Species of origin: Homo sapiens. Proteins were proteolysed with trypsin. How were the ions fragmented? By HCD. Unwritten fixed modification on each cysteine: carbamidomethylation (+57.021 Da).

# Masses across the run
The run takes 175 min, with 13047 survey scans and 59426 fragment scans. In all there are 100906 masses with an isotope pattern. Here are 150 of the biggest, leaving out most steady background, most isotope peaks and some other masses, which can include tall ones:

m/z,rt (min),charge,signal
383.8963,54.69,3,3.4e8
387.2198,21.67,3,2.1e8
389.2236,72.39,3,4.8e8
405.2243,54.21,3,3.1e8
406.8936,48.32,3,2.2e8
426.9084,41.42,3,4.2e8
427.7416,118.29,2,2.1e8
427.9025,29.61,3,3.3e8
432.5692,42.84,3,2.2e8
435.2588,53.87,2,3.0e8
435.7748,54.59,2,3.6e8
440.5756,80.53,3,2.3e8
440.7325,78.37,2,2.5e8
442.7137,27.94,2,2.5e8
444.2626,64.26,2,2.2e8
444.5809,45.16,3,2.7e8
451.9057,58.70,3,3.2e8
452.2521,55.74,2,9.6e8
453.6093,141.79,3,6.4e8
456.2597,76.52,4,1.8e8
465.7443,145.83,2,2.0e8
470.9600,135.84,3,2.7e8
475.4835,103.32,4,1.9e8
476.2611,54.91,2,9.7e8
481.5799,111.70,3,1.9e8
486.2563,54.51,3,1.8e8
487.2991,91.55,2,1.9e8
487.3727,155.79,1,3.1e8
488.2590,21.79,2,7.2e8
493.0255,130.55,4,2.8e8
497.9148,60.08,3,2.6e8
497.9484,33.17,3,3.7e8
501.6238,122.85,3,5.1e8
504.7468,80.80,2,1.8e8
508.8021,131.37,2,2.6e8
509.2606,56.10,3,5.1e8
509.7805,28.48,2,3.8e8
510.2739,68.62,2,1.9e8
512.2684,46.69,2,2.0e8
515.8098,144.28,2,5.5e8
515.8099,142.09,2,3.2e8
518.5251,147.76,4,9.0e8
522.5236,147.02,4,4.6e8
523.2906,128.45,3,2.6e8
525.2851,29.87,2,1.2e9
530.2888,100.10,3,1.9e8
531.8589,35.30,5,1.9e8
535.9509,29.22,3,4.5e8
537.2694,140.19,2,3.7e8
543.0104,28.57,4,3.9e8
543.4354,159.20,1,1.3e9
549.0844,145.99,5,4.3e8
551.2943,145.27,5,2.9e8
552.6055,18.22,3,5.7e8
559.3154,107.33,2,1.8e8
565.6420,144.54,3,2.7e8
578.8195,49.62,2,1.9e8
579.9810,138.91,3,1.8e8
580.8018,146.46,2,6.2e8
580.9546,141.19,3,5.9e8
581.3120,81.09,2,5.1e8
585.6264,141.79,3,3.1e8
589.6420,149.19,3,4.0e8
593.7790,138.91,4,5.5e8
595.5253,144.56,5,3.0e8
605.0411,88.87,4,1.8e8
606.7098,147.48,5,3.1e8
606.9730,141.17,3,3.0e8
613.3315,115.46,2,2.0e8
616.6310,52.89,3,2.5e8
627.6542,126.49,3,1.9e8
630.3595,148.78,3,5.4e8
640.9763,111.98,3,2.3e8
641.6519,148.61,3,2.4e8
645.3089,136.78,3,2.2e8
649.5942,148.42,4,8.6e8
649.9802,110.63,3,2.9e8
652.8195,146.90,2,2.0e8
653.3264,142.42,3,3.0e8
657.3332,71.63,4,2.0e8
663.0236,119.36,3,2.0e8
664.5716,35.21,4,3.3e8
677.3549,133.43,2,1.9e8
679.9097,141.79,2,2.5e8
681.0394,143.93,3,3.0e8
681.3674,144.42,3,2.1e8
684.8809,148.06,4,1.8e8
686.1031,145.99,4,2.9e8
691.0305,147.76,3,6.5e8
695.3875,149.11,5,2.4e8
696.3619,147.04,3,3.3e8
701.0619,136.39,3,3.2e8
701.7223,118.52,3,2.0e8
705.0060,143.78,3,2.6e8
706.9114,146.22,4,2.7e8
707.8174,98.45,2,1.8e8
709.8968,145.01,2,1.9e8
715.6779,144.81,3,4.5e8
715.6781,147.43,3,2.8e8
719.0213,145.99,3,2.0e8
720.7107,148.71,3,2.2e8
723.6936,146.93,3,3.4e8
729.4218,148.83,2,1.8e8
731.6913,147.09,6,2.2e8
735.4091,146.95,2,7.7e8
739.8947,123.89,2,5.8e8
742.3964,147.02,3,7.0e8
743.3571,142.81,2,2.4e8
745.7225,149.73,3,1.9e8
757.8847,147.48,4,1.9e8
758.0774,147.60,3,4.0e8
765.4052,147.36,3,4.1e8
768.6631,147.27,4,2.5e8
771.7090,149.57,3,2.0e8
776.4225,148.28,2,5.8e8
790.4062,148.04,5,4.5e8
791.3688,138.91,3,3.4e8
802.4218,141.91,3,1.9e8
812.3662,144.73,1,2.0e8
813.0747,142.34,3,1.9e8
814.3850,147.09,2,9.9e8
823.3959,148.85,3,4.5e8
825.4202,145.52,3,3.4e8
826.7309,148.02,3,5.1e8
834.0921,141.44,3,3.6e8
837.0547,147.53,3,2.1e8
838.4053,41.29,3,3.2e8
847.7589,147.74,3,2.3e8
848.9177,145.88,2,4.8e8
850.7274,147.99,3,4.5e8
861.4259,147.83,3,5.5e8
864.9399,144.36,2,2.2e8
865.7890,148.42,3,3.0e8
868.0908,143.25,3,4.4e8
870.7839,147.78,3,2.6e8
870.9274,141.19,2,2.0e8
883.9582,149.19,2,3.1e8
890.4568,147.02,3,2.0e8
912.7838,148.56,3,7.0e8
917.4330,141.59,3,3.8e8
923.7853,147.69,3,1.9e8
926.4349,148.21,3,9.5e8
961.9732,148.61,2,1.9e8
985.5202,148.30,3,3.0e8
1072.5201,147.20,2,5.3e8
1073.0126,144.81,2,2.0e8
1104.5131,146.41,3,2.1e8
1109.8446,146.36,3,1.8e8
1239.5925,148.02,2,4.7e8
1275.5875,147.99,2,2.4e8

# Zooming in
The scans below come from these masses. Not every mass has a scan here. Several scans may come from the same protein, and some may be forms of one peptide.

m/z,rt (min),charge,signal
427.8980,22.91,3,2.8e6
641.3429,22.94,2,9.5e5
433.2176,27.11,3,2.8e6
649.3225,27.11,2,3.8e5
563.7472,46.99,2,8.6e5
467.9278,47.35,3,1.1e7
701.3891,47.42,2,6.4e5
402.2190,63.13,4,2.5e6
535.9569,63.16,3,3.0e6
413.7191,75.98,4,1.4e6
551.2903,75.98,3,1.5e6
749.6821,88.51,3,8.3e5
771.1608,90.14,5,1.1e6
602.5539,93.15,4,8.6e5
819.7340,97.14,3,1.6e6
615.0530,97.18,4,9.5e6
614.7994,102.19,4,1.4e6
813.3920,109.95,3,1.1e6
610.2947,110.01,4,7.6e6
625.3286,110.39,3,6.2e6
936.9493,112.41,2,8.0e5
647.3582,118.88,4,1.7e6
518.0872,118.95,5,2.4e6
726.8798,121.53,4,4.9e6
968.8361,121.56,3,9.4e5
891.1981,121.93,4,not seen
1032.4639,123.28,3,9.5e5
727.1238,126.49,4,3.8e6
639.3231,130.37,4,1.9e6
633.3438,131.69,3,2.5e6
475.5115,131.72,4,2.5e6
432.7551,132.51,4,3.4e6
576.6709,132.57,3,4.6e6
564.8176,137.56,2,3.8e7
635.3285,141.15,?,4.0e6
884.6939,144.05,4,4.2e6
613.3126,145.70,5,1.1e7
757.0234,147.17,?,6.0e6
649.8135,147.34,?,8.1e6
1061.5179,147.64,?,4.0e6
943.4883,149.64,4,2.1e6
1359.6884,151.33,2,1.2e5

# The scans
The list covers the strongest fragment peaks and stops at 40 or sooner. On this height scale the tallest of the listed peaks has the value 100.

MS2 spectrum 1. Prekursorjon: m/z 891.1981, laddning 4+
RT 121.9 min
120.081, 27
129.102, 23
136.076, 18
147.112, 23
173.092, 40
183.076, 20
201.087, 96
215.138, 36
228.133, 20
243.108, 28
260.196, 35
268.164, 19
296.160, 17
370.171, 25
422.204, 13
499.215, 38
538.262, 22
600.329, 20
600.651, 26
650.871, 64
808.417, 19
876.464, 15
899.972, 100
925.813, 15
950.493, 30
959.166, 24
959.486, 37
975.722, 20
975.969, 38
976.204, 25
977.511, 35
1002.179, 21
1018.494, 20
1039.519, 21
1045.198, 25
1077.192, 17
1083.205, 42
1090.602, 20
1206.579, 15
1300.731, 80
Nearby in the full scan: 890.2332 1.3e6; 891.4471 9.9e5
Peptide call: EAINQETVQQRDTFTPSGQEPILTEKETELK as its M+2 isotope
Confidence: fairly confident, 85%
Competing matches: another sequence or form (doubtful, 15%)
Source protein: Microtubule-associated protein 2 (MAP2, P11137)
Assignments: y16^2 = 899.972, b2 = 201.087, y11 = 1300.731, y11^2 = 650.871, a2 = 173.092, internal PSGQE = 499.215, internal LT = 215.138, y8 = 977.511, y2 = 260.196, y17^2 = 950.493, internal NQ = 243.108, imm F = 120.081, internal PSGQ = 370.171, y25^3 = 959.166, y1 = 147.112, y1-H2O = 129.102, b5-H2O = 538.262, y26^3 = 1002.179, y9 = 1090.602, internal IN = 228.133, b2-H2O = 183.076, b3-H2O = 296.160, y7 = 876.464

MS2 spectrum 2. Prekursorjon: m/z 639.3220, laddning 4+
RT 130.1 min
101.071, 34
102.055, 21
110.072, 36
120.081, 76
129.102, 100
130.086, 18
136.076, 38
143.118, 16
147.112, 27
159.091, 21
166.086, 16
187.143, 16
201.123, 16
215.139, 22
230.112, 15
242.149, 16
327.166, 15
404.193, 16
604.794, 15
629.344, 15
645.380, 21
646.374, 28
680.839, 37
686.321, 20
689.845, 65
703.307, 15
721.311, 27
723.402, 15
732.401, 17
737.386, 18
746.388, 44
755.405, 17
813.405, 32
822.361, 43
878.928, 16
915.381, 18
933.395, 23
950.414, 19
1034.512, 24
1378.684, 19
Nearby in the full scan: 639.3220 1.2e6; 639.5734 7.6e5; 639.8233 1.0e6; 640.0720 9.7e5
Peptide call: ESKPPKPADEEIGIIQTSTEHTF
Confidence: fairly confident, 90%
Source protein: Microtubule-associated protein 2 (MAP2, P11137)
Assignments: imm F = 120.081, b13^2 = 689.845, b14^2 = 746.388, y7 = 822.361, b13-H2O^2 = 680.839, imm H = 110.072, imm Q = 101.071, y6 = 721.311, y8-NH3 = 933.395, a1 = 102.055, y8 = 950.414, b13 = 1378.684, b14-H2O^2 = 737.386, y3 = 404.193, y1 = 166.086, internal IQ = 242.149, y6-H2O = 703.307, internal QT = 230.112, b3-H2O = 327.166, b11^2 = 604.794

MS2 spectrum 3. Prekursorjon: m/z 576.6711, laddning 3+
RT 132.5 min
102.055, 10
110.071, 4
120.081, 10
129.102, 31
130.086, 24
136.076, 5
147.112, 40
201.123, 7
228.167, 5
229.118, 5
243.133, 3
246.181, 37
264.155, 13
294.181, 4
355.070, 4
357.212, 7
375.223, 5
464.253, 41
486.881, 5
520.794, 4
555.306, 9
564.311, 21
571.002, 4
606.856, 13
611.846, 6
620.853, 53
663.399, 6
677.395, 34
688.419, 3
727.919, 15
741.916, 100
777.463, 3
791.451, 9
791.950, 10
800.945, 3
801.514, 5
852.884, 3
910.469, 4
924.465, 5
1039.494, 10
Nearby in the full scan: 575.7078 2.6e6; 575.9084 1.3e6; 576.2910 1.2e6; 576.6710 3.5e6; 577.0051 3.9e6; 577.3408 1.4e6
Peptide call: VRRDLATDLSLIEVK
Confidence: confident, 99%
Source protein: Microtubule-associated protein 2 (MAP2, P11137)
Assignments: b13^2 = 741.916, b11^2 = 620.853, b8^2 = 464.253, y1 = 147.112, y2 = 246.181, b12^2 = 677.395, y1-H2O = 129.102, y1-NH3 = 130.086, b10^2 = 564.311, y13-H2O^2 = 727.919, b4^2 = 264.155, b2-NH3^2 = 120.081, b14^2 M+1 = 791.950, imm E = 102.055, b10-H2O^2 = 555.306, b14^2 = 791.451, y3-H2O = 357.212, internal LS = 201.123, b11-H2O^2 = 611.846, internal DL = 229.118, y7 = 801.514, y3 = 375.223, b9^2 = 520.794, b8-NH3 = 910.469, y6 = 688.419, internal IE = 243.133

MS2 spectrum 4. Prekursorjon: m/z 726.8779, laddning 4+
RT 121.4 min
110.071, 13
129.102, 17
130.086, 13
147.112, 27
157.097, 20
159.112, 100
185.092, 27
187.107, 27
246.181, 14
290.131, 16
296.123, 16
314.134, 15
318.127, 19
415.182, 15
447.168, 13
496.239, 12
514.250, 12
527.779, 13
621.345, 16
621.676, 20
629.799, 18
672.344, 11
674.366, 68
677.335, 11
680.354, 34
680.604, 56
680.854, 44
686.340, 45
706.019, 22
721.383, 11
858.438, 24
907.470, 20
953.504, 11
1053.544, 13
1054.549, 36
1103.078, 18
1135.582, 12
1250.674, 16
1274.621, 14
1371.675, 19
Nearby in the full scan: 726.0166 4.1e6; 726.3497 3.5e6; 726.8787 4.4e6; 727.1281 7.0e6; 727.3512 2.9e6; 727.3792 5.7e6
Peptide call: SVPSETVVEDSRTGLPPVTDENHVIVK
Confidence: fairly confident, 90%
Source protein: Microtubule-associated protein 2 (MAP2, P11137)
Assignments: a2 = 159.112, y12^2 = 674.366, y25^4 M+1 = 680.604, y25^4 M+2 = 680.854, y9 = 1054.549, y25^4 = 680.354, y1 = 147.112, internal PS = 185.092, b2 = 187.107, y17^3 M+1 = 621.676, internal PS-CO = 157.097, internal SET = 318.127, y20^2 = 1103.078, y1-H2O = 129.102, y11 = 1250.674, internal PSE-H2O = 296.123, y17^3 = 621.345, internal PSE = 314.134, internal PSET = 415.182, y2 = 246.181, y19^2 = 1053.544, imm H = 110.071, y9^2 = 527.779, y1-NH3 = 130.086, internal PSETV = 514.250, y8 = 953.504

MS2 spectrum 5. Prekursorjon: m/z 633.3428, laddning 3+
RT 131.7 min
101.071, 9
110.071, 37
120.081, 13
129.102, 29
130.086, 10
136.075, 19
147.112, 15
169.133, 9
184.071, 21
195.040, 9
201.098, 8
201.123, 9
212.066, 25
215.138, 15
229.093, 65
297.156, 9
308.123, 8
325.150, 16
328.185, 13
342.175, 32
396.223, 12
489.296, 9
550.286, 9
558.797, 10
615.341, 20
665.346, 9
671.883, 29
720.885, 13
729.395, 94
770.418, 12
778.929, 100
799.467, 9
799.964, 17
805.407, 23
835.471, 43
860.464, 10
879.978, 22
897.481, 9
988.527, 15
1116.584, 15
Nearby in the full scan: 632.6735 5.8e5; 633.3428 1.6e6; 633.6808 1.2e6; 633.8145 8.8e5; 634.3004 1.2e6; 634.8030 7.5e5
Peptide call: NNLVDIIQQNKERWK
Confidence: confident, 99%
Source protein: Isoform 4 of Dual specificity calcium/calmodulin-dependent 3',5'-cyclic nucleotide phosphodiesterase 1A (PDE1A, P54750-4) (or a close relative)
Assignments: y12^2 = 778.929, y11^2 = 729.395, b2 = 229.093, y13^2 = 835.471, b3 = 342.175, y10^2 = 671.883, y1-H2O = 129.102, b2-NH3 = 212.066, y9^2 = 615.341, b3-NH3 = 325.150, y7 = 988.527, y1 = 147.112, y8 = 1116.584, internal LVD = 328.185, y11-NH3^2 = 720.885, y12-NH3^2 = 770.418, y8^2 = 558.797, y1-NH3 = 130.086, y6 = 860.464, y8-NH3^2 = 550.286, y3 = 489.296, imm Q = 101.071, a2 = 201.098

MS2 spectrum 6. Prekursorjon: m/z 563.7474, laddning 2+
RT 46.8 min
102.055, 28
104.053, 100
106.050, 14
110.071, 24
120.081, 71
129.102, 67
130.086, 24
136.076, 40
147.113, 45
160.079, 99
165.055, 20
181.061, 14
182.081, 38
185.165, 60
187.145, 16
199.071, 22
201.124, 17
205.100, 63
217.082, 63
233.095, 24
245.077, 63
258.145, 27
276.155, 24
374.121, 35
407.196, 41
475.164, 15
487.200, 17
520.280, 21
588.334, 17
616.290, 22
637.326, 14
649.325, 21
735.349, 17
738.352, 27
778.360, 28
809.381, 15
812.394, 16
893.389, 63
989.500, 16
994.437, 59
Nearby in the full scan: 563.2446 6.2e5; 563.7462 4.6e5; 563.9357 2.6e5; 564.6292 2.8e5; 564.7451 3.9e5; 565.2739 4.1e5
Peptide call: MTDEEIMEK as its M+1 isotope
Confidence: fairly confident, 90%
Assignments: imm M = 104.053, y1-H2O = 129.102, a2 = 205.100, y7 = 893.389, y8 = 994.437, y1 = 147.113, y3 = 407.196, internal DEE = 374.121, imm E = 102.055, y6 = 778.360, y2-H2O = 258.145, b2 = 233.095, y1-NH3 = 130.086, y2 = 276.155, y4 = 520.280, y5 = 649.325, internal DEEI = 487.200, internal TDEE = 475.164

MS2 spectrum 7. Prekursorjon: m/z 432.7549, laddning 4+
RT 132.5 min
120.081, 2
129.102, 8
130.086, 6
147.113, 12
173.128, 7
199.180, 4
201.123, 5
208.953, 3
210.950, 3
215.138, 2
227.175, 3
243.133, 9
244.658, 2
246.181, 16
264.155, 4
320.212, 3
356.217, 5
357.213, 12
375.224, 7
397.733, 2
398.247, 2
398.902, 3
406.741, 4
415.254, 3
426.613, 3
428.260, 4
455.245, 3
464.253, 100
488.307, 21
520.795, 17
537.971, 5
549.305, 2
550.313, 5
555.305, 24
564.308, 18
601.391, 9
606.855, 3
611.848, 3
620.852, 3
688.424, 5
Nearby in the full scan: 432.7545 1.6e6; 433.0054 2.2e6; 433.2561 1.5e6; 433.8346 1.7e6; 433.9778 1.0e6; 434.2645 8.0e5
Same neutral mass as scan 3, at another charge and at about the same time. Shared peaks include scan 3's b8^2, b9^2, b10^2, b11^2, y1, y2, y3 and y6.
Peptide call: VRRDLATDLSLIEVK
Confidence: confident, 99%
Source protein: Microtubule-associated protein 2 (MAP2, P11137)
Assignments: b8^2 = 464.253, b10-H2O^2 = 555.305, y4 = 488.307, b10^2 = 564.308, b9^2 = 520.795, y2 = 246.181, y1 = 147.113, y3-H2O = 357.213, y5 = 601.391, internal IE = 243.133, y1-H2O = 129.102, y3 = 375.224, internal LS-CO = 173.128, y1-NH3 = 130.086, y6 = 688.424, b6^2 = 356.217, internal LS = 201.123, b4^2 = 264.155, internal LI-CO = 199.180, b7^2 = 406.741, b11^2 = 620.852, b8-H2O^2 = 455.245, internal LI = 227.175, b11-H2O^2 = 611.848, b2-NH3^2 = 120.081, internal IE-CO = 215.138, y4^2 = 244.658, b7-H2O^2 = 397.733

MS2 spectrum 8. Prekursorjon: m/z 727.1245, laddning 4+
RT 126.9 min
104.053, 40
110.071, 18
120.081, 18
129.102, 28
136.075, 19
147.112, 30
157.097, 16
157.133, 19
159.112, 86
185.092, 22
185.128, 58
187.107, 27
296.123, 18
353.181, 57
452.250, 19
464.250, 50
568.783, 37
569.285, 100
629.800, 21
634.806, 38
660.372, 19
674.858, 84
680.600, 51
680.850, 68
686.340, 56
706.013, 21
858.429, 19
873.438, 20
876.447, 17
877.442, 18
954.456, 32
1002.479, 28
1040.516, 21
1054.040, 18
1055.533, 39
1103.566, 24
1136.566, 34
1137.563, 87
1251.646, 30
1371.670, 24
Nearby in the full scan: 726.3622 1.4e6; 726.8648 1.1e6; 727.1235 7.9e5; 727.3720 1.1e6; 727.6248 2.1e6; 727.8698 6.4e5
Relative to scan 4, this peptide measures about 0.99 Da heavier. Shared peaks include that scan's b2 and y1. Shifted by that mass, divided by the ion's charge: that scan's y9 to 1055.533, y11 to 1251.646, y12^2 to 674.858, y19^2 to 1054.040, y20^2 to 1103.566.
Peptide call: SVPSETVVEDSRTGLPPVTDEN(+0.98)HVIVK
Confidence: leaning, 75%
Competing matches: another sequence or form (doubtful, 25%)
Source protein: Microtubule-associated protein 2 (MAP2, P11137), if the peptide is right
Assignments: y10-NH3^2 = 569.285, y10-NH3 = 1137.563, a2 = 159.112, y12^2 = 674.858, y25^4 M+1 = 680.850, b4-H2O = 353.181, y25^4 = 680.600, y9 = 1055.533, b12-H2O^2 = 634.806, y1 = 147.112, y11 = 1251.646, y1-H2O = 129.102, b2 = 187.107, b26-NH3^2 = 1371.670, y20^2 = 1103.566, internal PS = 185.092, y19^2 = 1054.040, imm H = 110.071, b17^2 = 876.447, internal PS-CO = 157.097

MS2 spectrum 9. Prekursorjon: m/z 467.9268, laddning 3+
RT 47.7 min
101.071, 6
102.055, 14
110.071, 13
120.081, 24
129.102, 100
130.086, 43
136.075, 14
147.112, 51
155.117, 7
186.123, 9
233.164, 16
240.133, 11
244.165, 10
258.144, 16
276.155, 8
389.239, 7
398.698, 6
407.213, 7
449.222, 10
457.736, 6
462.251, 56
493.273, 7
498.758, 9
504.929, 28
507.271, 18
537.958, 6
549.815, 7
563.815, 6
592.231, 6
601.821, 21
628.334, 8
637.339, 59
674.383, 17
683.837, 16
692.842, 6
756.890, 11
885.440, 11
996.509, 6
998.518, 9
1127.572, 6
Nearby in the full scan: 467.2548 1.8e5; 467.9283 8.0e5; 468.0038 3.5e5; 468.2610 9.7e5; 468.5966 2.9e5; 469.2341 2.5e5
Peptide call: KANDRLDTVLEK
Confidence: confident, 99%
Source protein: Microtubule-associated protein 2 (MAP2, P11137)
Assignments: y1-H2O = 129.102, y11^2 = 637.339, precursor-NH3^3 = 462.251, y1 = 147.112, y1-NH3 = 130.086, y10^2 = 601.821, b9^2 = 507.271, y2-H2O = 258.144, imm E = 102.055, b8-NH3^2 = 449.222, b9-NH3^2 = 498.758, y2 = 276.155, b11^2 = 628.334, y3 = 389.239, b7^2 = 407.213, b10^2 = 563.815, b7-NH3^2 = 398.698, b8^2 = 457.736, b9-NH3 = 996.509

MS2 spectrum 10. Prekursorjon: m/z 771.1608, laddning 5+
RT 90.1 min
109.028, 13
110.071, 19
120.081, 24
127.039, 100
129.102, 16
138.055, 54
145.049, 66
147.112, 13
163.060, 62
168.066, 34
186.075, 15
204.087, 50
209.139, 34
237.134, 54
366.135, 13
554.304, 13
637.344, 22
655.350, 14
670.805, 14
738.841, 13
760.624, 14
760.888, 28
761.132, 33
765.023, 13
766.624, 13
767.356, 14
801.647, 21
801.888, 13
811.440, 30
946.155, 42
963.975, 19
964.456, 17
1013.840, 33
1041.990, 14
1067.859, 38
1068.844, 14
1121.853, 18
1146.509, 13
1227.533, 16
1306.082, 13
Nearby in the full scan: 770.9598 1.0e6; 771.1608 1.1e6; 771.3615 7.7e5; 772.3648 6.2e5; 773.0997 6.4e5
Peptide call: HVLFGTVGVPEHTYRSRTN(+1216.42)FTSK as its M+2 isotope
Confidence: fairly confident, 90%
Source protein: Thy-1 membrane glycoprotein (THY1, P04216)
Assignments: oxonium HexNAc fragment = 138.055, b2 = 237.134, oxonium HexNAc = 204.087, Y1^3 = 946.155, Y3^3 = 1067.859, oxonium HexNAc-2H2O = 168.066, a2 = 209.139, Y2^3 = 1013.840, b8 = 811.440, imm F = 120.081, b12^2 = 637.344, imm H = 110.071, y1-H2O = 129.102, oxonium HexNAc-H2O = 186.075, Y2^4 = 760.624, b6 = 655.350, oxonium HexHexNAc = 366.135, b5 = 554.304, y1 = 147.112

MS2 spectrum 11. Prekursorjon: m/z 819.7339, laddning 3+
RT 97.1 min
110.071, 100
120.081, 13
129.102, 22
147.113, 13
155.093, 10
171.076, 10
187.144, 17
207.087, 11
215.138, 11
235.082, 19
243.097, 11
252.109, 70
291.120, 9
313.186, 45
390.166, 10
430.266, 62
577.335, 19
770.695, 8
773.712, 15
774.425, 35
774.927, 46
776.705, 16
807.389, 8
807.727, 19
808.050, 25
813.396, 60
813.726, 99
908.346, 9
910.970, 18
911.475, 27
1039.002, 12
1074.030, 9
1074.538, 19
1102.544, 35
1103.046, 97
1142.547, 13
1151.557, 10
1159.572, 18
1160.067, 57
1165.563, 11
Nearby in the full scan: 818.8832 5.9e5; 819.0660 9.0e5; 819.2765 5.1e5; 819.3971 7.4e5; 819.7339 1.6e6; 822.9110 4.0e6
Peptide call: HNGPNDASDGTVRLRGLPFGCSK as its M+2 isotope
Confidence: fairly confident, 90%
Source protein: Heterogeneous nuclear ribonucleoprotein H3 (HNRNPH3, P31942)
Assignments: imm H = 110.071, precursor-NH3^3 M+1 = 813.726, y21^2 M+1 = 1103.046, b2 = 252.109, precursor-NH3^3 = 813.396, y22^2 M+1 = 1160.067, y14^2 M+1 = 774.927, y21^2 = 1102.544, y14^2 = 774.425, y17^2 M+1 = 911.475, y1-H2O = 129.102, b2-NH3 = 235.082, y20^2 M+1 = 1074.538, y22^2 = 1159.572, y17^2 = 910.970, imm F = 120.081, y1 = 147.113, y20^2 = 1074.030, b9 = 908.346, b3-H2O = 291.120

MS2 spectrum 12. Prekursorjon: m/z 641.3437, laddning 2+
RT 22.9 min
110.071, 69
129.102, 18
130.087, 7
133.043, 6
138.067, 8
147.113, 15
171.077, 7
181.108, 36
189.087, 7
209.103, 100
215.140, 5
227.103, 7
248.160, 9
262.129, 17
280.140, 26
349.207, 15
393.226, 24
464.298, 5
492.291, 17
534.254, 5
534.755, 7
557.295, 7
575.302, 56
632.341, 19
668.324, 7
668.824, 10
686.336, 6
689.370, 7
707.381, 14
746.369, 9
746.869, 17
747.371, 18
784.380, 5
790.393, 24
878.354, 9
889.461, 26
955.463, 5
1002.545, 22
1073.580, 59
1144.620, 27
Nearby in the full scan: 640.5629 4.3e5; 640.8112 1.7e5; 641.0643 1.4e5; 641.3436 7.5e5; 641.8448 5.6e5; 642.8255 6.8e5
Peptide call: HAALVSQPETTK
Confidence: confident, 99%
Source protein: Microtubule-associated protein 2 (MAP2, P11137)
Assignments: b2 = 209.103, imm H = 110.071, y10 = 1073.580, y5 = 575.302, a2 = 181.108, y11 = 1144.620, y8 = 889.461, b3 = 280.140, y7 = 790.393, b4 = 393.226, y9 = 1002.545, precursor-H2O^2 = 632.341, y1-H2O = 129.102, b3-H2O = 262.129, b5 = 492.291, y3 = 349.207, y1 = 147.113, b7 = 707.381, y2 = 248.160, y1-NH3 = 130.087, b7-H2O = 689.370, y5-H2O = 557.295, internal PE = 227.103, y6-NH3 = 686.336, a5 = 464.298

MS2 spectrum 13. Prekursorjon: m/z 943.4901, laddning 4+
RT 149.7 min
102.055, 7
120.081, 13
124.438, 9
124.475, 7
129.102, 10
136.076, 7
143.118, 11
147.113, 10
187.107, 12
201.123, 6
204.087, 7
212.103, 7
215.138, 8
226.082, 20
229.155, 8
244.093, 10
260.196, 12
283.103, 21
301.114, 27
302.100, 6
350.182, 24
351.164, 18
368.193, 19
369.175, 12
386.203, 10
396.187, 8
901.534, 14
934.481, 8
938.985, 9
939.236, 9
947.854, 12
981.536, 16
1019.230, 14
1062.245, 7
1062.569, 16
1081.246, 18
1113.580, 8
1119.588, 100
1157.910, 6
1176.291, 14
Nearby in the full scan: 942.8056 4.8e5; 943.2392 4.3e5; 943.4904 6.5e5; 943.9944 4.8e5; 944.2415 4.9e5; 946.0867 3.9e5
Peptide call: ENGIN(+0.98)GELTSADRETAEEVSARIVQVVTAEAVAVLK as its M+1 isotope
Confidence: leaning, 80%
Competing matches: ENGINGELTSADRETAEEVSARIVQ(+0.98)VVTAEAVAVLK as its M+1 isotope (doubtful, 5%); another sequence or form (doubtful, 15%)
Source protein: Microtubule-associated protein 2 (MAP2, P11137)
Assignments, taking the likeliest candidate: y32^3 = 1119.588, b3 = 301.114, b3-H2O = 283.103, b2-H2O = 226.082, y31^3 = 1081.246, y28^3 = 981.536, y9 = 901.534, y29^3 = 1019.230, y34^3 = 1176.291, y27^3 = 947.854, y2 = 260.196, internal VS = 187.107, y1 = 147.113, y1-H2O = 129.102, b2 = 244.093, precursor-NH3^4 = 938.985, precursor-NH3^4 M+1 = 939.236, internal LT = 215.138, b4-H2O = 396.187, y30^3 = 1062.245, a1 = 102.055, internal N(+0.98)GE = 302.100, internal VT = 201.123

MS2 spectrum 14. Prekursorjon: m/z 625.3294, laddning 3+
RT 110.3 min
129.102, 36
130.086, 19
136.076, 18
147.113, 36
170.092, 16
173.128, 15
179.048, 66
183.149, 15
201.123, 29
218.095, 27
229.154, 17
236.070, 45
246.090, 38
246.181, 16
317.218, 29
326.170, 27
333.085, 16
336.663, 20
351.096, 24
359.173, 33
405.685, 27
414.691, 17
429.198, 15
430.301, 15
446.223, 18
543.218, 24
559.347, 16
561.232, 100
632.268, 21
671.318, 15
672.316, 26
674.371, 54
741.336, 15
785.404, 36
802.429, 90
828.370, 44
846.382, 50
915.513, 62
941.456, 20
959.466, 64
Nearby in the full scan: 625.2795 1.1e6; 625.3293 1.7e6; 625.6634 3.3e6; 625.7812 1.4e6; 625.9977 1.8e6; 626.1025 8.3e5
Peptide call: KETSPESSLIQDEIAVK
Confidence: confident, 99%
Source protein: Microtubule-associated protein 2 (MAP2, P11137)
Assignments: y7 = 802.429, b9 = 959.466, y8 = 915.513, y6 = 674.371, b8 = 846.382, b8-H2O = 828.370, y1-H2O = 129.102, y7-NH3 = 785.404, y1 = 147.113, internal SL = 201.123, y3 = 317.218, b6 = 672.316, b9-H2O = 941.456, b6^2 = 336.663, y1-NH3 = 130.086, b4 = 446.223, y2-NH3 = 229.154, b8-H2O^2 = 414.691, y5 = 559.347, y2 = 246.181, internal SL-CO = 173.128, b7-H2O = 741.336, b4-NH3 = 429.198, y4 = 430.301

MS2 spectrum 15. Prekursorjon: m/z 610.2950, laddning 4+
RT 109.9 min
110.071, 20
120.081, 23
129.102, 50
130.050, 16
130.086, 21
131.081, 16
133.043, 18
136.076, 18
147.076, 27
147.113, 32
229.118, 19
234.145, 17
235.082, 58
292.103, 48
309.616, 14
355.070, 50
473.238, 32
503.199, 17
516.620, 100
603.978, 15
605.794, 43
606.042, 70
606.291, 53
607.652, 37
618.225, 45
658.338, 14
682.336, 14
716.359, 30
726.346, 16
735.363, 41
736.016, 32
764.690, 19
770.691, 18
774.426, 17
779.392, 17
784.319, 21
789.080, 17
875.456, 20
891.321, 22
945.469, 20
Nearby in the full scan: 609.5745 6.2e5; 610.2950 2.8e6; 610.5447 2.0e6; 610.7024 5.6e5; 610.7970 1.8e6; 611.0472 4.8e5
Peptide call: HN(-17.03)GPNDASDGTVRLRGLPFGCSK
Confidence: tentative, 40%
Competing matches: another sequence or form (tentative, 60%)
Source protein: Heterogeneous nuclear ribonucleoprotein H3 (HNRNPH3, P31942), if the peptide is right
Assignments: y14^3 = 516.620, precursor-NH3^4 = 606.042, b2 = 235.082, precursor-NH3^4 M+1 = 606.291, y1-H2O = 129.102, b3 = 292.103, b6 = 618.225, precursor-H2O^4 = 605.794, y21^3 = 735.363, y17^3 = 607.652, y1 = 147.113, y20^3 = 716.359, imm F = 120.081, b9 = 891.321, y1-NH3 = 130.086, y16^2 = 875.456, imm H = 110.071, b22^3 = 764.690, imm C(cam) = 133.043, b5 = 503.199, y14^2 = 774.426, y2 = 234.145, b6^2 = 309.616, b20^3 = 682.336

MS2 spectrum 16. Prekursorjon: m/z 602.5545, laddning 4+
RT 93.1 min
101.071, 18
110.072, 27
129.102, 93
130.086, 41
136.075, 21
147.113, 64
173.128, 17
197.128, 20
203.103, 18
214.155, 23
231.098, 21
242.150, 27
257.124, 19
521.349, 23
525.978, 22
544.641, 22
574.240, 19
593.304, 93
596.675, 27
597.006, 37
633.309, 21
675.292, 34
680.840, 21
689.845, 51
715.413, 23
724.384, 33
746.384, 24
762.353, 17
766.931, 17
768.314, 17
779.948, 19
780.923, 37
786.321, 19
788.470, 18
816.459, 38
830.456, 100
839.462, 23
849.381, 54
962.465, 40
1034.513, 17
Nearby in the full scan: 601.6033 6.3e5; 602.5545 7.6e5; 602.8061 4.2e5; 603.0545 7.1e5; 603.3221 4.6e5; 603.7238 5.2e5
Compared with scan 2, the neutral mass is about 147.07 Da lighter. Shared peaks include scan 2's b13^2 and b14^2. Moved by the same mass: that scan's y3 to 257.124 (y2 here), y6 to 574.240 (y5 here), y7 to 675.292 (y6 here).
Peptide call: ESKPPKPADEEIGIIQTSTEHT
Confidence: tentative, 60%
Competing matches: another sequence or form (tentative, 40%)
Source protein: Microtubule-associated protein 2 (MAP2, P11137), if the peptide is right
Assignments: b13^2 = 689.845, y6 = 675.292, imm H = 110.072, b14^2 = 746.384, b13-H2O^2 = 680.840, y7-NH3 = 786.321, y2 = 257.124, y5 = 574.240, imm Q = 101.071

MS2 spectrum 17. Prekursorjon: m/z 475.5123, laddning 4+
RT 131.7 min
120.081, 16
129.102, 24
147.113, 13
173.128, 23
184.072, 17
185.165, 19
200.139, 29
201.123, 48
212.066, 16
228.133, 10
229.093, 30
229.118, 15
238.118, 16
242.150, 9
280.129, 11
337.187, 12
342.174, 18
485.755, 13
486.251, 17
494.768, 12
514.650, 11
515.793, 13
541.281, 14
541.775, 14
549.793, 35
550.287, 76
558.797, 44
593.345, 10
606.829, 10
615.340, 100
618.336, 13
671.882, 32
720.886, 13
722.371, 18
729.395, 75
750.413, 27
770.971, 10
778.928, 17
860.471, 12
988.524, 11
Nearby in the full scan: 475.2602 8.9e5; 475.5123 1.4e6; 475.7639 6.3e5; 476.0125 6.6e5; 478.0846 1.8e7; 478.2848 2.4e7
Peptide call: NNLVDIIQQNKERWK as its M+1 isotope
Confidence: confident, 99%
Source protein: Isoform 4 of Dual specificity calcium/calmodulin-dependent 3',5'-cyclic nucleotide phosphodiesterase 1A (PDE1A, P54750-4) (or a close relative)
Assignments: y9^2 = 615.340, y8-NH3^2 = 550.287, y11^2 = 729.395, internal DI-CO = 201.123, y8^2 = 558.797, y8-H2O^2 = 549.793, y10^2 = 671.882, b2 = 229.093, internal NL-CO = 200.139, y1-H2O = 129.102, b3 = 342.174, y7-NH3^2 = 486.251, y12^2 = 778.928, b2-NH3 = 212.066, internal DI = 229.118, y11-NH3^2 = 720.886, y1 = 147.113, y4 = 618.336, y6 = 860.471, y7^2 = 494.768, y7 = 988.524, y9-NH3^2 = 606.829, internal NL = 228.133, internal IQ = 242.150

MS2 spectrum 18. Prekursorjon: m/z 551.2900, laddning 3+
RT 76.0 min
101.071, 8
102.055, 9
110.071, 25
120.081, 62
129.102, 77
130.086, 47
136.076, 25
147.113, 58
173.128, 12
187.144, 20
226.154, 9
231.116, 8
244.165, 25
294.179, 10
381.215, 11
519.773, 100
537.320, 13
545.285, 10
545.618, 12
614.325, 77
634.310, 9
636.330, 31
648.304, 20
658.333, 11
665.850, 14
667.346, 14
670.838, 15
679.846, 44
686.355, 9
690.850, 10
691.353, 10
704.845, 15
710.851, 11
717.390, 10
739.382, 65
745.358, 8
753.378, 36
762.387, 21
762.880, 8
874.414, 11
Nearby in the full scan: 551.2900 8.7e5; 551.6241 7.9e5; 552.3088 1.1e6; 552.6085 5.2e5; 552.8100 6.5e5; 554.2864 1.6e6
Peptide call: TLQRDCRVLESFK
Confidence: fairly confident, 90%
Source protein: Phosphatidylinositol 4-phosphate 5-kinase type-1 beta (PIP5K1B, O14986)
Assignments: y8^2 = 519.773, b5 = 614.325, y1-H2O = 129.102, imm F = 120.081, y1 = 147.113, y1-NH3 = 130.086, b11^2 = 679.846, b12^2 = 753.378, b10^2 = 636.330, a2 = 187.144, b11-H2O^2 = 670.838, precursor-NH3^3 = 545.618, y3 = 381.215, y11-NH3^2 = 710.851, y2 = 294.179, precursor-H2O^3 = 545.285, imm E = 102.055, imm Q = 101.071

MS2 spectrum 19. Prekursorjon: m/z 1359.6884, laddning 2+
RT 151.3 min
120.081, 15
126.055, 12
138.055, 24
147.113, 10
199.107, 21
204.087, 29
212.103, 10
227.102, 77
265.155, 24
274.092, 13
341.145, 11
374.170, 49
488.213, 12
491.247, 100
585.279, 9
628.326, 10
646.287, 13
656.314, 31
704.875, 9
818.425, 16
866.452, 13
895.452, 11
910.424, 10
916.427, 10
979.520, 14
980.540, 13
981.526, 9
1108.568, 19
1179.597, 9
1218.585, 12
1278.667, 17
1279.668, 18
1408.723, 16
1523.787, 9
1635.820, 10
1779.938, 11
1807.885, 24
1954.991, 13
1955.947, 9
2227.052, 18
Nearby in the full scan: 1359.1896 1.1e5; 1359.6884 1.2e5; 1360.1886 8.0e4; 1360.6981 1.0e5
Peptide call: unassigned

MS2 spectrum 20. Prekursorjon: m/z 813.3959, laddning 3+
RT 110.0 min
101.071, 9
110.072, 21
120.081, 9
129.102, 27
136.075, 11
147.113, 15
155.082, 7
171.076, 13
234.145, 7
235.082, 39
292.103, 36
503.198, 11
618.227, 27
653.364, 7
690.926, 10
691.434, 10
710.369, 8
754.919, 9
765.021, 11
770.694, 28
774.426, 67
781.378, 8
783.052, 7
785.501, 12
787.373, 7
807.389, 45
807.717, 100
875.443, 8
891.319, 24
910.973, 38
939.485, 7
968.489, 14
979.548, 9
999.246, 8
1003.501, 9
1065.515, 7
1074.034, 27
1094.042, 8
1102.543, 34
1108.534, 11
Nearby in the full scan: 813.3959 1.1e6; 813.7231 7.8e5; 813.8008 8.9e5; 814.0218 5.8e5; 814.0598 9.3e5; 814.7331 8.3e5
Peptide call: HN(-17.03)GPNDASDGTVRLRGLPFGCSK
Confidence: tentative, 40%
Competing matches: another sequence or form (tentative, 60%)
Source protein: Heterogeneous nuclear ribonucleoprotein H3 (HNRNPH3, P31942), if the peptide is right
Assignments: precursor-NH3^3 = 807.717, y14^2 = 774.426, precursor-H2O^3 = 807.389, b2 = 235.082, y17^2 = 910.973, b3 = 292.103, y21^2 = 1102.543, y20^2 = 1074.034, y1-H2O = 129.102, b6 = 618.227, b9 = 891.319, imm H = 110.072, y1 = 147.113, y18^2 = 968.489, b5 = 503.198, imm F = 120.081, b15^2 = 787.373, y2 = 234.145, y20-NH3^2 = 1065.515, internal GP = 155.082

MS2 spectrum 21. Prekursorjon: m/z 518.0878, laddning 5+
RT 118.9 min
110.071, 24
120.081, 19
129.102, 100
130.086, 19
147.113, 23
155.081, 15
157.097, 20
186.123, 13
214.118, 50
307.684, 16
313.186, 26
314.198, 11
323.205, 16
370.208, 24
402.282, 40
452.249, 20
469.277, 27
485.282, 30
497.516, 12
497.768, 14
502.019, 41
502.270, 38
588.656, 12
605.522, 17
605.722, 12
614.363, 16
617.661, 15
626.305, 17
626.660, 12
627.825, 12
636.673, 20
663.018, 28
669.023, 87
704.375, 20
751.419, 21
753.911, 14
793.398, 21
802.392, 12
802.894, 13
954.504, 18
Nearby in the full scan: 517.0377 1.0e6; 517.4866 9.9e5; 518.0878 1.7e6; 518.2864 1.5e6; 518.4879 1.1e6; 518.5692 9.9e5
Peptide call: GVVNVLPGSGSLVGQRLSDHPDVRK
Confidence: confident, 99%
Source protein: Cytosolic 10-formyltetrahydrofolate dehydrogenase (ALDH1L1, O75891)
Assignments: a2 = 129.102, y19^3 = 669.023, internal VN = 214.118, y3 = 402.282, internal QRLS = 485.282, b5 = 469.277, internal VVN = 313.186, b4 = 370.208, imm H = 110.071, y1 = 147.113, y6 = 751.419, y18^3 = 636.673, b2 = 157.097, y12^2 = 704.375, b5-NH3 = 452.249, y1-NH3 = 130.086, y18^2 = 954.504, y5^2 = 307.684, y5 = 614.363, internal PG = 155.081, y17^3 = 617.661, y13^2 = 753.911, internal VN-CO = 186.123, y16^3 = 588.656

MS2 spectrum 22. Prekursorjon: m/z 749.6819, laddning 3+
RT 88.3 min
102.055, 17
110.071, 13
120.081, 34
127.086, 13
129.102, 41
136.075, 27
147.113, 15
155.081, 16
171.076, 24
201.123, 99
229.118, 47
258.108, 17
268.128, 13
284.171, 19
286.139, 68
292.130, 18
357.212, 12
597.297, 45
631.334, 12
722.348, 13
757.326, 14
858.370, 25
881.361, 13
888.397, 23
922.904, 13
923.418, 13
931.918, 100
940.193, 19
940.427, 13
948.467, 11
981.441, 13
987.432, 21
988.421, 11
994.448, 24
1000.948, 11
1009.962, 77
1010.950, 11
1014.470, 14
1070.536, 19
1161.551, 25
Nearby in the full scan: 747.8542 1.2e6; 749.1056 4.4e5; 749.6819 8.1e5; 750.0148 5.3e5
Peptide call: DLGVSGAREEFVETCPSEHK
Confidence: confident, 99%
Source protein: Microtubule-associated protein 2 (MAP2, P11137)
Assignments: y16^2 = 931.918, a2 = 201.123, y18^2 = 1009.962, b3 = 286.139, b2 = 229.118, y5 = 597.297, y1-H2O = 129.102, imm F = 120.081, b11 = 1161.551, y7 = 858.370, y15^2 = 888.397, y2 = 284.171, imm E = 102.055, y1 = 147.113, b10 = 1014.470, y6 = 757.326, imm H = 110.071, y16-H2O^2 = 922.904, b3-H2O = 268.128, y17^2 = 981.441, internal LGVS = 357.212, y18-H2O^2 = 1000.948

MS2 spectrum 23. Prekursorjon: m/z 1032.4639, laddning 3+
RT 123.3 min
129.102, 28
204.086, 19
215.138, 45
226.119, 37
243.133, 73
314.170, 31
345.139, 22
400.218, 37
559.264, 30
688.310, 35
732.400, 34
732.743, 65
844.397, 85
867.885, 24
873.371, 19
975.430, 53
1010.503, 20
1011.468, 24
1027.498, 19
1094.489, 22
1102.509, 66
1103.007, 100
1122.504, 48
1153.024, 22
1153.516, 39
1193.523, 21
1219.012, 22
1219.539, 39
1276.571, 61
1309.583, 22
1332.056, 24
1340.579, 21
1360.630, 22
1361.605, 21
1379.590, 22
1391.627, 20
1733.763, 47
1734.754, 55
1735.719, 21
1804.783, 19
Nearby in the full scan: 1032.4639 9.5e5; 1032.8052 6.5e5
Peptide call: LEATQDMTPSSKAPQ(+0.98)EADAFMGVESGHMK as its M+1 isotope
Confidence: tentative, 60%
Competing matches: LEATQ(+0.98)DMTPSSKAPQEADAFMGVESGHMK as its M+1 isotope (doubtful, 25%)
Source protein: Microtubule-associated protein 2 (MAP2, P11137)
Assignments, taking the likeliest candidate: y21^2 = 1103.007, y8 = 844.397, b2 = 243.133, y24^2 = 1276.571, y16 = 1734.754, y9 = 975.430, y10 = 1122.504, a2 = 215.138, y22^2 = 1153.516, internal PSSK = 400.218, y6 = 688.310, b3 = 314.170, y5 = 559.264, y1-H2O = 129.102, b26-NH3^2 = 1332.056, y16^2 = 867.885, b13 = 1360.630, y13 = 1379.590, internal TQD = 345.139, y21-NH3^2 = 1094.489, y13-H2O = 1361.605, b26^2 = 1340.579, y11 = 1193.523, b8-NH3 = 873.371

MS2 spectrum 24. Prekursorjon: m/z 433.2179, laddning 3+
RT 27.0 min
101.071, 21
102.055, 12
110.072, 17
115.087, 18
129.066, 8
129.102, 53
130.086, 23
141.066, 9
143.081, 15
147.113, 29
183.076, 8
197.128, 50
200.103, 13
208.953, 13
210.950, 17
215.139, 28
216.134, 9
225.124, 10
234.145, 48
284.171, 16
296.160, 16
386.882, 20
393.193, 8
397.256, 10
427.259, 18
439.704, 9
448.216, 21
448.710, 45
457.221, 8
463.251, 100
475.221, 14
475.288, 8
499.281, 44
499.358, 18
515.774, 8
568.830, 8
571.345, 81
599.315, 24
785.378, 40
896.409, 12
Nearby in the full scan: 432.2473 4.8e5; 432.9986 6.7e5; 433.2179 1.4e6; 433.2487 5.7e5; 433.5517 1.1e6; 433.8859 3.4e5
Peptide call: ELAAQGESDLHK
Confidence: confident, 99%
Source protein: Isoform 4 of Dual specificity calcium/calmodulin-dependent 3',5'-cyclic nucleotide phosphodiesterase 1A (PDE1A, P54750-4)
Assignments: y1-H2O = 129.102, y8-NH3^2 = 448.710, y7 = 785.378, y1 = 147.113, a2 = 215.139, y5 = 599.315, y1-NH3 = 130.086, y8-H2O^2 = 448.216, imm Q = 101.071, imm H = 110.072, b3-H2O = 296.160, y2 = 284.171, a1 = 102.055, y8-NH3 = 896.409, y3 = 397.256, b2-H2O = 225.124, y8^2 = 457.221, y7^2 = 393.193

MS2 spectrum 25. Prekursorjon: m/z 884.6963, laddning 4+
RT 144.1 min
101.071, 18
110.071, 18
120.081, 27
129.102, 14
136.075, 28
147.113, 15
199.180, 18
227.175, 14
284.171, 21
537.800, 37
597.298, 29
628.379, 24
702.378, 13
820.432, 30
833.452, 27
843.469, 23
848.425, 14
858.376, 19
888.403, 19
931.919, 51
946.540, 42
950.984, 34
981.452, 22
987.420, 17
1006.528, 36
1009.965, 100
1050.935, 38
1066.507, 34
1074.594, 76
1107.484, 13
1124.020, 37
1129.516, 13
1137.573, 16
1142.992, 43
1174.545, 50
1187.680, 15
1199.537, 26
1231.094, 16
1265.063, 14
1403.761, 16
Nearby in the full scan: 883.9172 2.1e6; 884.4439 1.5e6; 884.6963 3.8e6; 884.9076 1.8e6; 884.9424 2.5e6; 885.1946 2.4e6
Peptide call: LLFRSDTLQITDLGVSGAREEFVETCPSEHK as its M+1 isotope
Confidence: confident, 99%
Source protein: Microtubule-associated protein 2 (MAP2, P11137)
Assignments: y18^2 = 1009.965, b9 = 1074.594, y16^2 = 931.919, y21^2 = 1174.545, b8 = 946.540, y20^2 = 1124.020, b9^2 = 537.800, y19^2 = 1066.507, y5 = 597.298, b7 = 833.452, imm F = 120.081, y17^2 = 981.452, y2 = 284.171, y15^2 = 888.403, y7 = 858.376, a2 = 199.180, imm Q = 101.071, imm H = 110.071, y8 = 987.420, b12 = 1403.761, y22^2 = 1231.094, y1 = 147.113, b10 = 1187.680, b2 = 227.175, y1-H2O = 129.102, b12^2 = 702.378

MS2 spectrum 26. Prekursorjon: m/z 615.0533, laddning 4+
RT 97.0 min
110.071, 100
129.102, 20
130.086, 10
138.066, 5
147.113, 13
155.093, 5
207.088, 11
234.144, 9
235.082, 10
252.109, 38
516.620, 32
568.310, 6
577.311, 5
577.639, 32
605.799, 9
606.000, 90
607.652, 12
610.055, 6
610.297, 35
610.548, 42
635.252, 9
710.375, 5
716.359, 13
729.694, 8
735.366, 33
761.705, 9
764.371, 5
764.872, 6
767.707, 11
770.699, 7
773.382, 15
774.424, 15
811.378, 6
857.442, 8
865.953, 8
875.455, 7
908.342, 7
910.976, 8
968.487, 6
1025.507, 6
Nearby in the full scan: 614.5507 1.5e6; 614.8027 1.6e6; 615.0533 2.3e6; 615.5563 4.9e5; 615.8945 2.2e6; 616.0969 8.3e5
Peptide call: HNGPNDASDGTVRLRGLPFGCSK as its M+2 isotope
Confidence: fairly confident, 90%
Source protein: Heterogeneous nuclear ribonucleoprotein H3 (HNRNPH3, P31942)
Assignments: imm H = 110.071, precursor-NH3^4 M+1 = 610.548, b2 = 252.109, precursor-NH3^4 = 610.297, y21^3 = 735.366, y14^3 = 516.620, y1-H2O = 129.102, y14^2 = 774.424, y22^3 = 773.382, y1 = 147.113, y20^3 = 716.359, y17^3 = 607.652, y1-NH3 = 130.086, b2-NH3 = 235.082, y2 = 234.144, b6 = 635.252, y17^2 = 910.976, y16^2 = 875.455, b9 = 908.342, y18^2 = 968.487, precursor-H2O^4 = 610.055, y19^2 = 1025.507

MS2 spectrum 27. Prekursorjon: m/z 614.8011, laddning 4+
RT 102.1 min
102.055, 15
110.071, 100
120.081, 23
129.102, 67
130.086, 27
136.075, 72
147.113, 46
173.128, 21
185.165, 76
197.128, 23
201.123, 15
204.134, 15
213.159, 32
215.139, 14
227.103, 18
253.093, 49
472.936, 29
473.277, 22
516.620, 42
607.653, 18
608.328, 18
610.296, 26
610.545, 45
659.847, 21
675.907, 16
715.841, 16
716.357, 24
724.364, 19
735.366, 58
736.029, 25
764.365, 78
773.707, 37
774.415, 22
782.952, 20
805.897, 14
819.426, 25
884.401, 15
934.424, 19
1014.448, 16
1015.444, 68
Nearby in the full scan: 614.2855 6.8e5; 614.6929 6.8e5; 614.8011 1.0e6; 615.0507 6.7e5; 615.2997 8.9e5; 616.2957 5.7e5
Peptide call: HN(+0.98)GPNDASDGTVRLRGLPFGCSK
Confidence: tentative, 45%
Competing matches: HNGPNDASDGTVRLRGLPFGCSK as its M+1 isotope (doubtful, 5%); another sequence or form (tentative, 50%)
A deamidated peptide is hard to tell from a heavier isotope of the unmodified one.
Source protein: Heterogeneous nuclear ribonucleoprotein H3 (HNRNPH3, P31942), if the peptide is right
Assignments, taking the likeliest candidate: imm H = 110.071, y1-H2O = 129.102, y21^3 = 735.366, b2 = 253.093, y1 = 147.113, precursor-NH3^4 = 610.545, y14^3 = 516.620, y22^3 = 773.707, y1-NH3 = 130.086, precursor-H2O^4 = 610.296, y20^3 = 716.357, imm F = 120.081, y17^3 = 607.653

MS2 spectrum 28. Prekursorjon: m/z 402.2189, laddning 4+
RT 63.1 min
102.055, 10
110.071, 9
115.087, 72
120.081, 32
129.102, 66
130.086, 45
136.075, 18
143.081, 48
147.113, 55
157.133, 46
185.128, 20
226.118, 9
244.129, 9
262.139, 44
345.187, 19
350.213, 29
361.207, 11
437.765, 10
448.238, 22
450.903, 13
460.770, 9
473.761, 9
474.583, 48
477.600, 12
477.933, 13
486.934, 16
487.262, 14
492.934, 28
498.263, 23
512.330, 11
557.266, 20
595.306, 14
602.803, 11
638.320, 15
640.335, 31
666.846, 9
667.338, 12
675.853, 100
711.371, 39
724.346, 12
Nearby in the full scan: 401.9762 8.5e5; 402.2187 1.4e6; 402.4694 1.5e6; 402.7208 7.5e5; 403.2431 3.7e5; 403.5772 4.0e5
Peptide call: LAAAGRVKDEFSVDK
Confidence: confident, 99%
Source protein: Microtubule-associated protein 2 (MAP2, P11137)
Assignments: y12^2 = 675.853, internal AA-CO = 115.087, y1-H2O = 129.102, y1 = 147.113, internal AA = 143.081, y13^3 = 474.583, a2 = 157.133, y1-NH3 = 130.086, y2 = 262.139, y13^2 = 711.371, imm F = 120.081, y11^2 = 640.335, y14^3 = 498.263, y4 = 448.238, b2 = 185.128, y5 = 595.306, y12^3 = 450.903, y6 = 724.346, y12-NH3^2 = 667.338, y3 = 361.207, imm E = 102.055, y2-H2O = 244.129, y12-H2O^2 = 666.846

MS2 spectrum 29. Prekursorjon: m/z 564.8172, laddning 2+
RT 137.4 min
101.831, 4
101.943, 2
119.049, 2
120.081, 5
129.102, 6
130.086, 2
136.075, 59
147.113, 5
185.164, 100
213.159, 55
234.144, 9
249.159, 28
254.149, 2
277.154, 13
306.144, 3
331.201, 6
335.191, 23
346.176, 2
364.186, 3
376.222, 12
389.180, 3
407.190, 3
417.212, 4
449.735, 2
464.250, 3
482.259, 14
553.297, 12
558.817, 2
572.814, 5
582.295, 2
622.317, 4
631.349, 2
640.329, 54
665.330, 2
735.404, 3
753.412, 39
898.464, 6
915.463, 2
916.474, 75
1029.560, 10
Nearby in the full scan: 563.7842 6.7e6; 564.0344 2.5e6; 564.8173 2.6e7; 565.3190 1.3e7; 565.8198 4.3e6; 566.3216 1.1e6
Peptide call: VLYLSAFTSK
Confidence: confident, 99%
Source protein: Thy-1 membrane glycoprotein (THY1, P04216)
Assignments: a2 = 185.164, y8 = 916.474, imm Y = 136.075, b2 = 213.159, y6 = 640.329, y7 = 753.412, y3 = 335.191, y4 = 482.259, y5^2 = 277.154, b3 = 376.222, y5 = 553.297, y9 = 1029.560, y2 = 234.144, y8-H2O = 898.464, y1-H2O = 129.102, imm F = 120.081, y1 = 147.113, y6-H2O = 622.317, internal SAF = 306.144, internal SAFT = 407.190, y7-H2O = 735.404, internal YLS = 364.186, y4-H2O = 464.250, y1-NH3 = 130.086, y8-H2O^2 = 449.735, internal YLS-H2O = 346.176

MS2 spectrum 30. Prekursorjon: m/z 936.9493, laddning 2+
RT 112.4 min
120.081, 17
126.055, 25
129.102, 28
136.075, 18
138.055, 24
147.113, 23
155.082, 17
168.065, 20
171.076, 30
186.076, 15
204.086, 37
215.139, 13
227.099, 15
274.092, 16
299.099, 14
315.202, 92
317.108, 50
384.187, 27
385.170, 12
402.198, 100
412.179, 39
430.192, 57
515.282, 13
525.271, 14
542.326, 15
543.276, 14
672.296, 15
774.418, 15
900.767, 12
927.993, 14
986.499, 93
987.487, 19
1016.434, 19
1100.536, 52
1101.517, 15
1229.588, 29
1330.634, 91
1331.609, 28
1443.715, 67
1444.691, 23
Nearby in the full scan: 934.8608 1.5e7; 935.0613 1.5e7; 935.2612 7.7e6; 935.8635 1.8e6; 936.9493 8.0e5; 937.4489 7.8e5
Peptide call: SGDGIITENPDTMGGIPAK
Confidence: confident, 99%
Source protein: Phosphatidylinositol 4-phosphate 5-kinase type-1 beta (PIP5K1B, O14986)
Assignments: a5 = 402.198, y10 = 986.499, y3 = 315.202, y13 = 1330.634, y14 = 1443.715, b5 = 430.192, y11 = 1100.536, b4 = 317.108, b5-H2O = 412.179, y12 = 1229.588, y1-H2O = 129.102, y1 = 147.113, y6 = 542.326, y8 = 774.418, b6 = 543.276, b6-H2O = 525.271, b4-H2O = 299.099, a6 = 515.282, internal IT = 215.139

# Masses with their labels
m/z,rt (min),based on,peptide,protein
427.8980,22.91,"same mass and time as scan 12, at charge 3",HAALVSQPETTK,MAP2
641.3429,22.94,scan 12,HAALVSQPETTK,MAP2
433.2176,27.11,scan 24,ELAAQGESDLHK,PDE1A
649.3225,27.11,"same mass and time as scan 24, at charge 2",ELAAQGESDLHK,PDE1A
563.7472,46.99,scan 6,MTDEEIMEK as its M+1 isotope,-
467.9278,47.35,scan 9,KANDRLDTVLEK,MAP2
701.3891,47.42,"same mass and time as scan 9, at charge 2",KANDRLDTVLEK,MAP2
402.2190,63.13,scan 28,LAAAGRVKDEFSVDK,MAP2
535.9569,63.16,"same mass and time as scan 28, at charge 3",LAAAGRVKDEFSVDK,MAP2
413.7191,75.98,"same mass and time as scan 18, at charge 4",TLQRDCRVLESFK,PIP5K1B
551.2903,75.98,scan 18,TLQRDCRVLESFK,PIP5K1B
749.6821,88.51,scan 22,DLGVSGAREEFVETCPSEHK,MAP2
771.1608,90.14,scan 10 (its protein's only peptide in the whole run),HVLFGTVGVPEHTYRSRTN(+1216.42)FTSK as its M+2 isotope,THY1 (rests on one peptide)
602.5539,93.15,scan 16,ESKPPKPADEEIGIIQTSTEHT (uncertain),"MAP2, if the peptide is right"
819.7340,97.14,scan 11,HNGPNDASDGTVRLRGLPFGCSK as its M+2 isotope,HNRNPH3
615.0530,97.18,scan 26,HNGPNDASDGTVRLRGLPFGCSK as its M+2 isotope,HNRNPH3
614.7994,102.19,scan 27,HN(+0.98)GPNDASDGTVRLRGLPFGCSK (only a guess),"HNRNPH3, if the peptide is right"
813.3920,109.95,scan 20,HN(-17.03)GPNDASDGTVRLRGLPFGCSK (only a guess),"HNRNPH3, if the peptide is right"
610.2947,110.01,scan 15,HN(-17.03)GPNDASDGTVRLRGLPFGCSK (only a guess),"HNRNPH3, if the peptide is right"
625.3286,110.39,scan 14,KETSPESSLIQDEIAVK,MAP2
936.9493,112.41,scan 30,SGDGIITENPDTMGGIPAK,PIP5K1B
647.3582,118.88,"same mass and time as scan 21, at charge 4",GVVNVLPGSGSLVGQRLSDHPDVRK,ALDH1L1
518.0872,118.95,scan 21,GVVNVLPGSGSLVGQRLSDHPDVRK,ALDH1L1
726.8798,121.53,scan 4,SVPSETVVEDSRTGLPPVTDENHVIVK,MAP2
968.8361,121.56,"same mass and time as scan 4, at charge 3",SVPSETVVEDSRTGLPPVTDENHVIVK,MAP2
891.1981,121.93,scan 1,EAINQETVQQRDTFTPSGQEPILTEKETELK as its M+2 isotope,MAP2
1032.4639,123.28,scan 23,LEATQDMTPSSKAPQ(+0.98)EADAFMGVESGHMK as its M+1 isotope (uncertain),MAP2
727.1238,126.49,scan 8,SVPSETVVEDSRTGLPPVTDEN(+0.98)HVIVK (uncertain),"MAP2, if the peptide is right"
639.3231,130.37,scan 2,ESKPPKPADEEIGIIQTSTEHTF,MAP2
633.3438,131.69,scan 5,NNLVDIIQQNKERWK,PDE1A (or a close relative)
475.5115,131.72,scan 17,NNLVDIIQQNKERWK as its M+1 isotope,PDE1A (or a close relative)
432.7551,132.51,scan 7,VRRDLATDLSLIEVK,MAP2
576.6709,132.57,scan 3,VRRDLATDLSLIEVK,MAP2
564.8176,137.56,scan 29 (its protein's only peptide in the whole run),VLYLSAFTSK,THY1 (rests on one peptide)
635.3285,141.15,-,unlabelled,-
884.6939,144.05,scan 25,LLFRSDTLQITDLGVSGAREEFVETCPSEHK as its M+1 isotope,MAP2
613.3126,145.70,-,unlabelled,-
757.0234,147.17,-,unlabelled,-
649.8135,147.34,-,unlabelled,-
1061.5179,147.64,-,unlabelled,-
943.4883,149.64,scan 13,ENGIN(+0.98)GELTSADRETAEEVSARIVQVVTAEAVAVLK as its M+1 isotope (uncertain),MAP2
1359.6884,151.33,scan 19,unlabelled,-

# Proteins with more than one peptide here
- Scans 1, 2, 3, 4, 7, 9, 12, 13, 14, 22, 23, 25 and 28: 12 peptides of Microtubule-associated protein 2 (MAP2, P11137). These scans cover residues 72-107, 194-205, 413-443, 459-481, 833-859, 904-933, 955-966, 1072-1100, 1152-1168 and 1248-1278 of its 1827 residues. Scans 8 and 16 may belong here too.
- Scans 5, 17 and 24: 2 peptides of Isoform 4 of Dual specificity calcium/calmodulin-dependent 3',5'-cyclic nucleotide phosphodiesterase 1A (PDE1A, P54750-4). These scans cover residues 502-528 of its 545 residues. 1 of the peptides could also come from a close relative.
- Scans 10 and 29: 2 peptides of Thy-1 membrane glycoprotein (THY1, P04216). These scans cover residues 61-83 and 88-97 of its 161 residues.
- Scans 18 and 30: 2 peptides of Phosphatidylinositol 4-phosphate 5-kinase type-1 beta (PIP5K1B, O14986). These scans cover residues 251-263 and 317-335 of its 540 residues.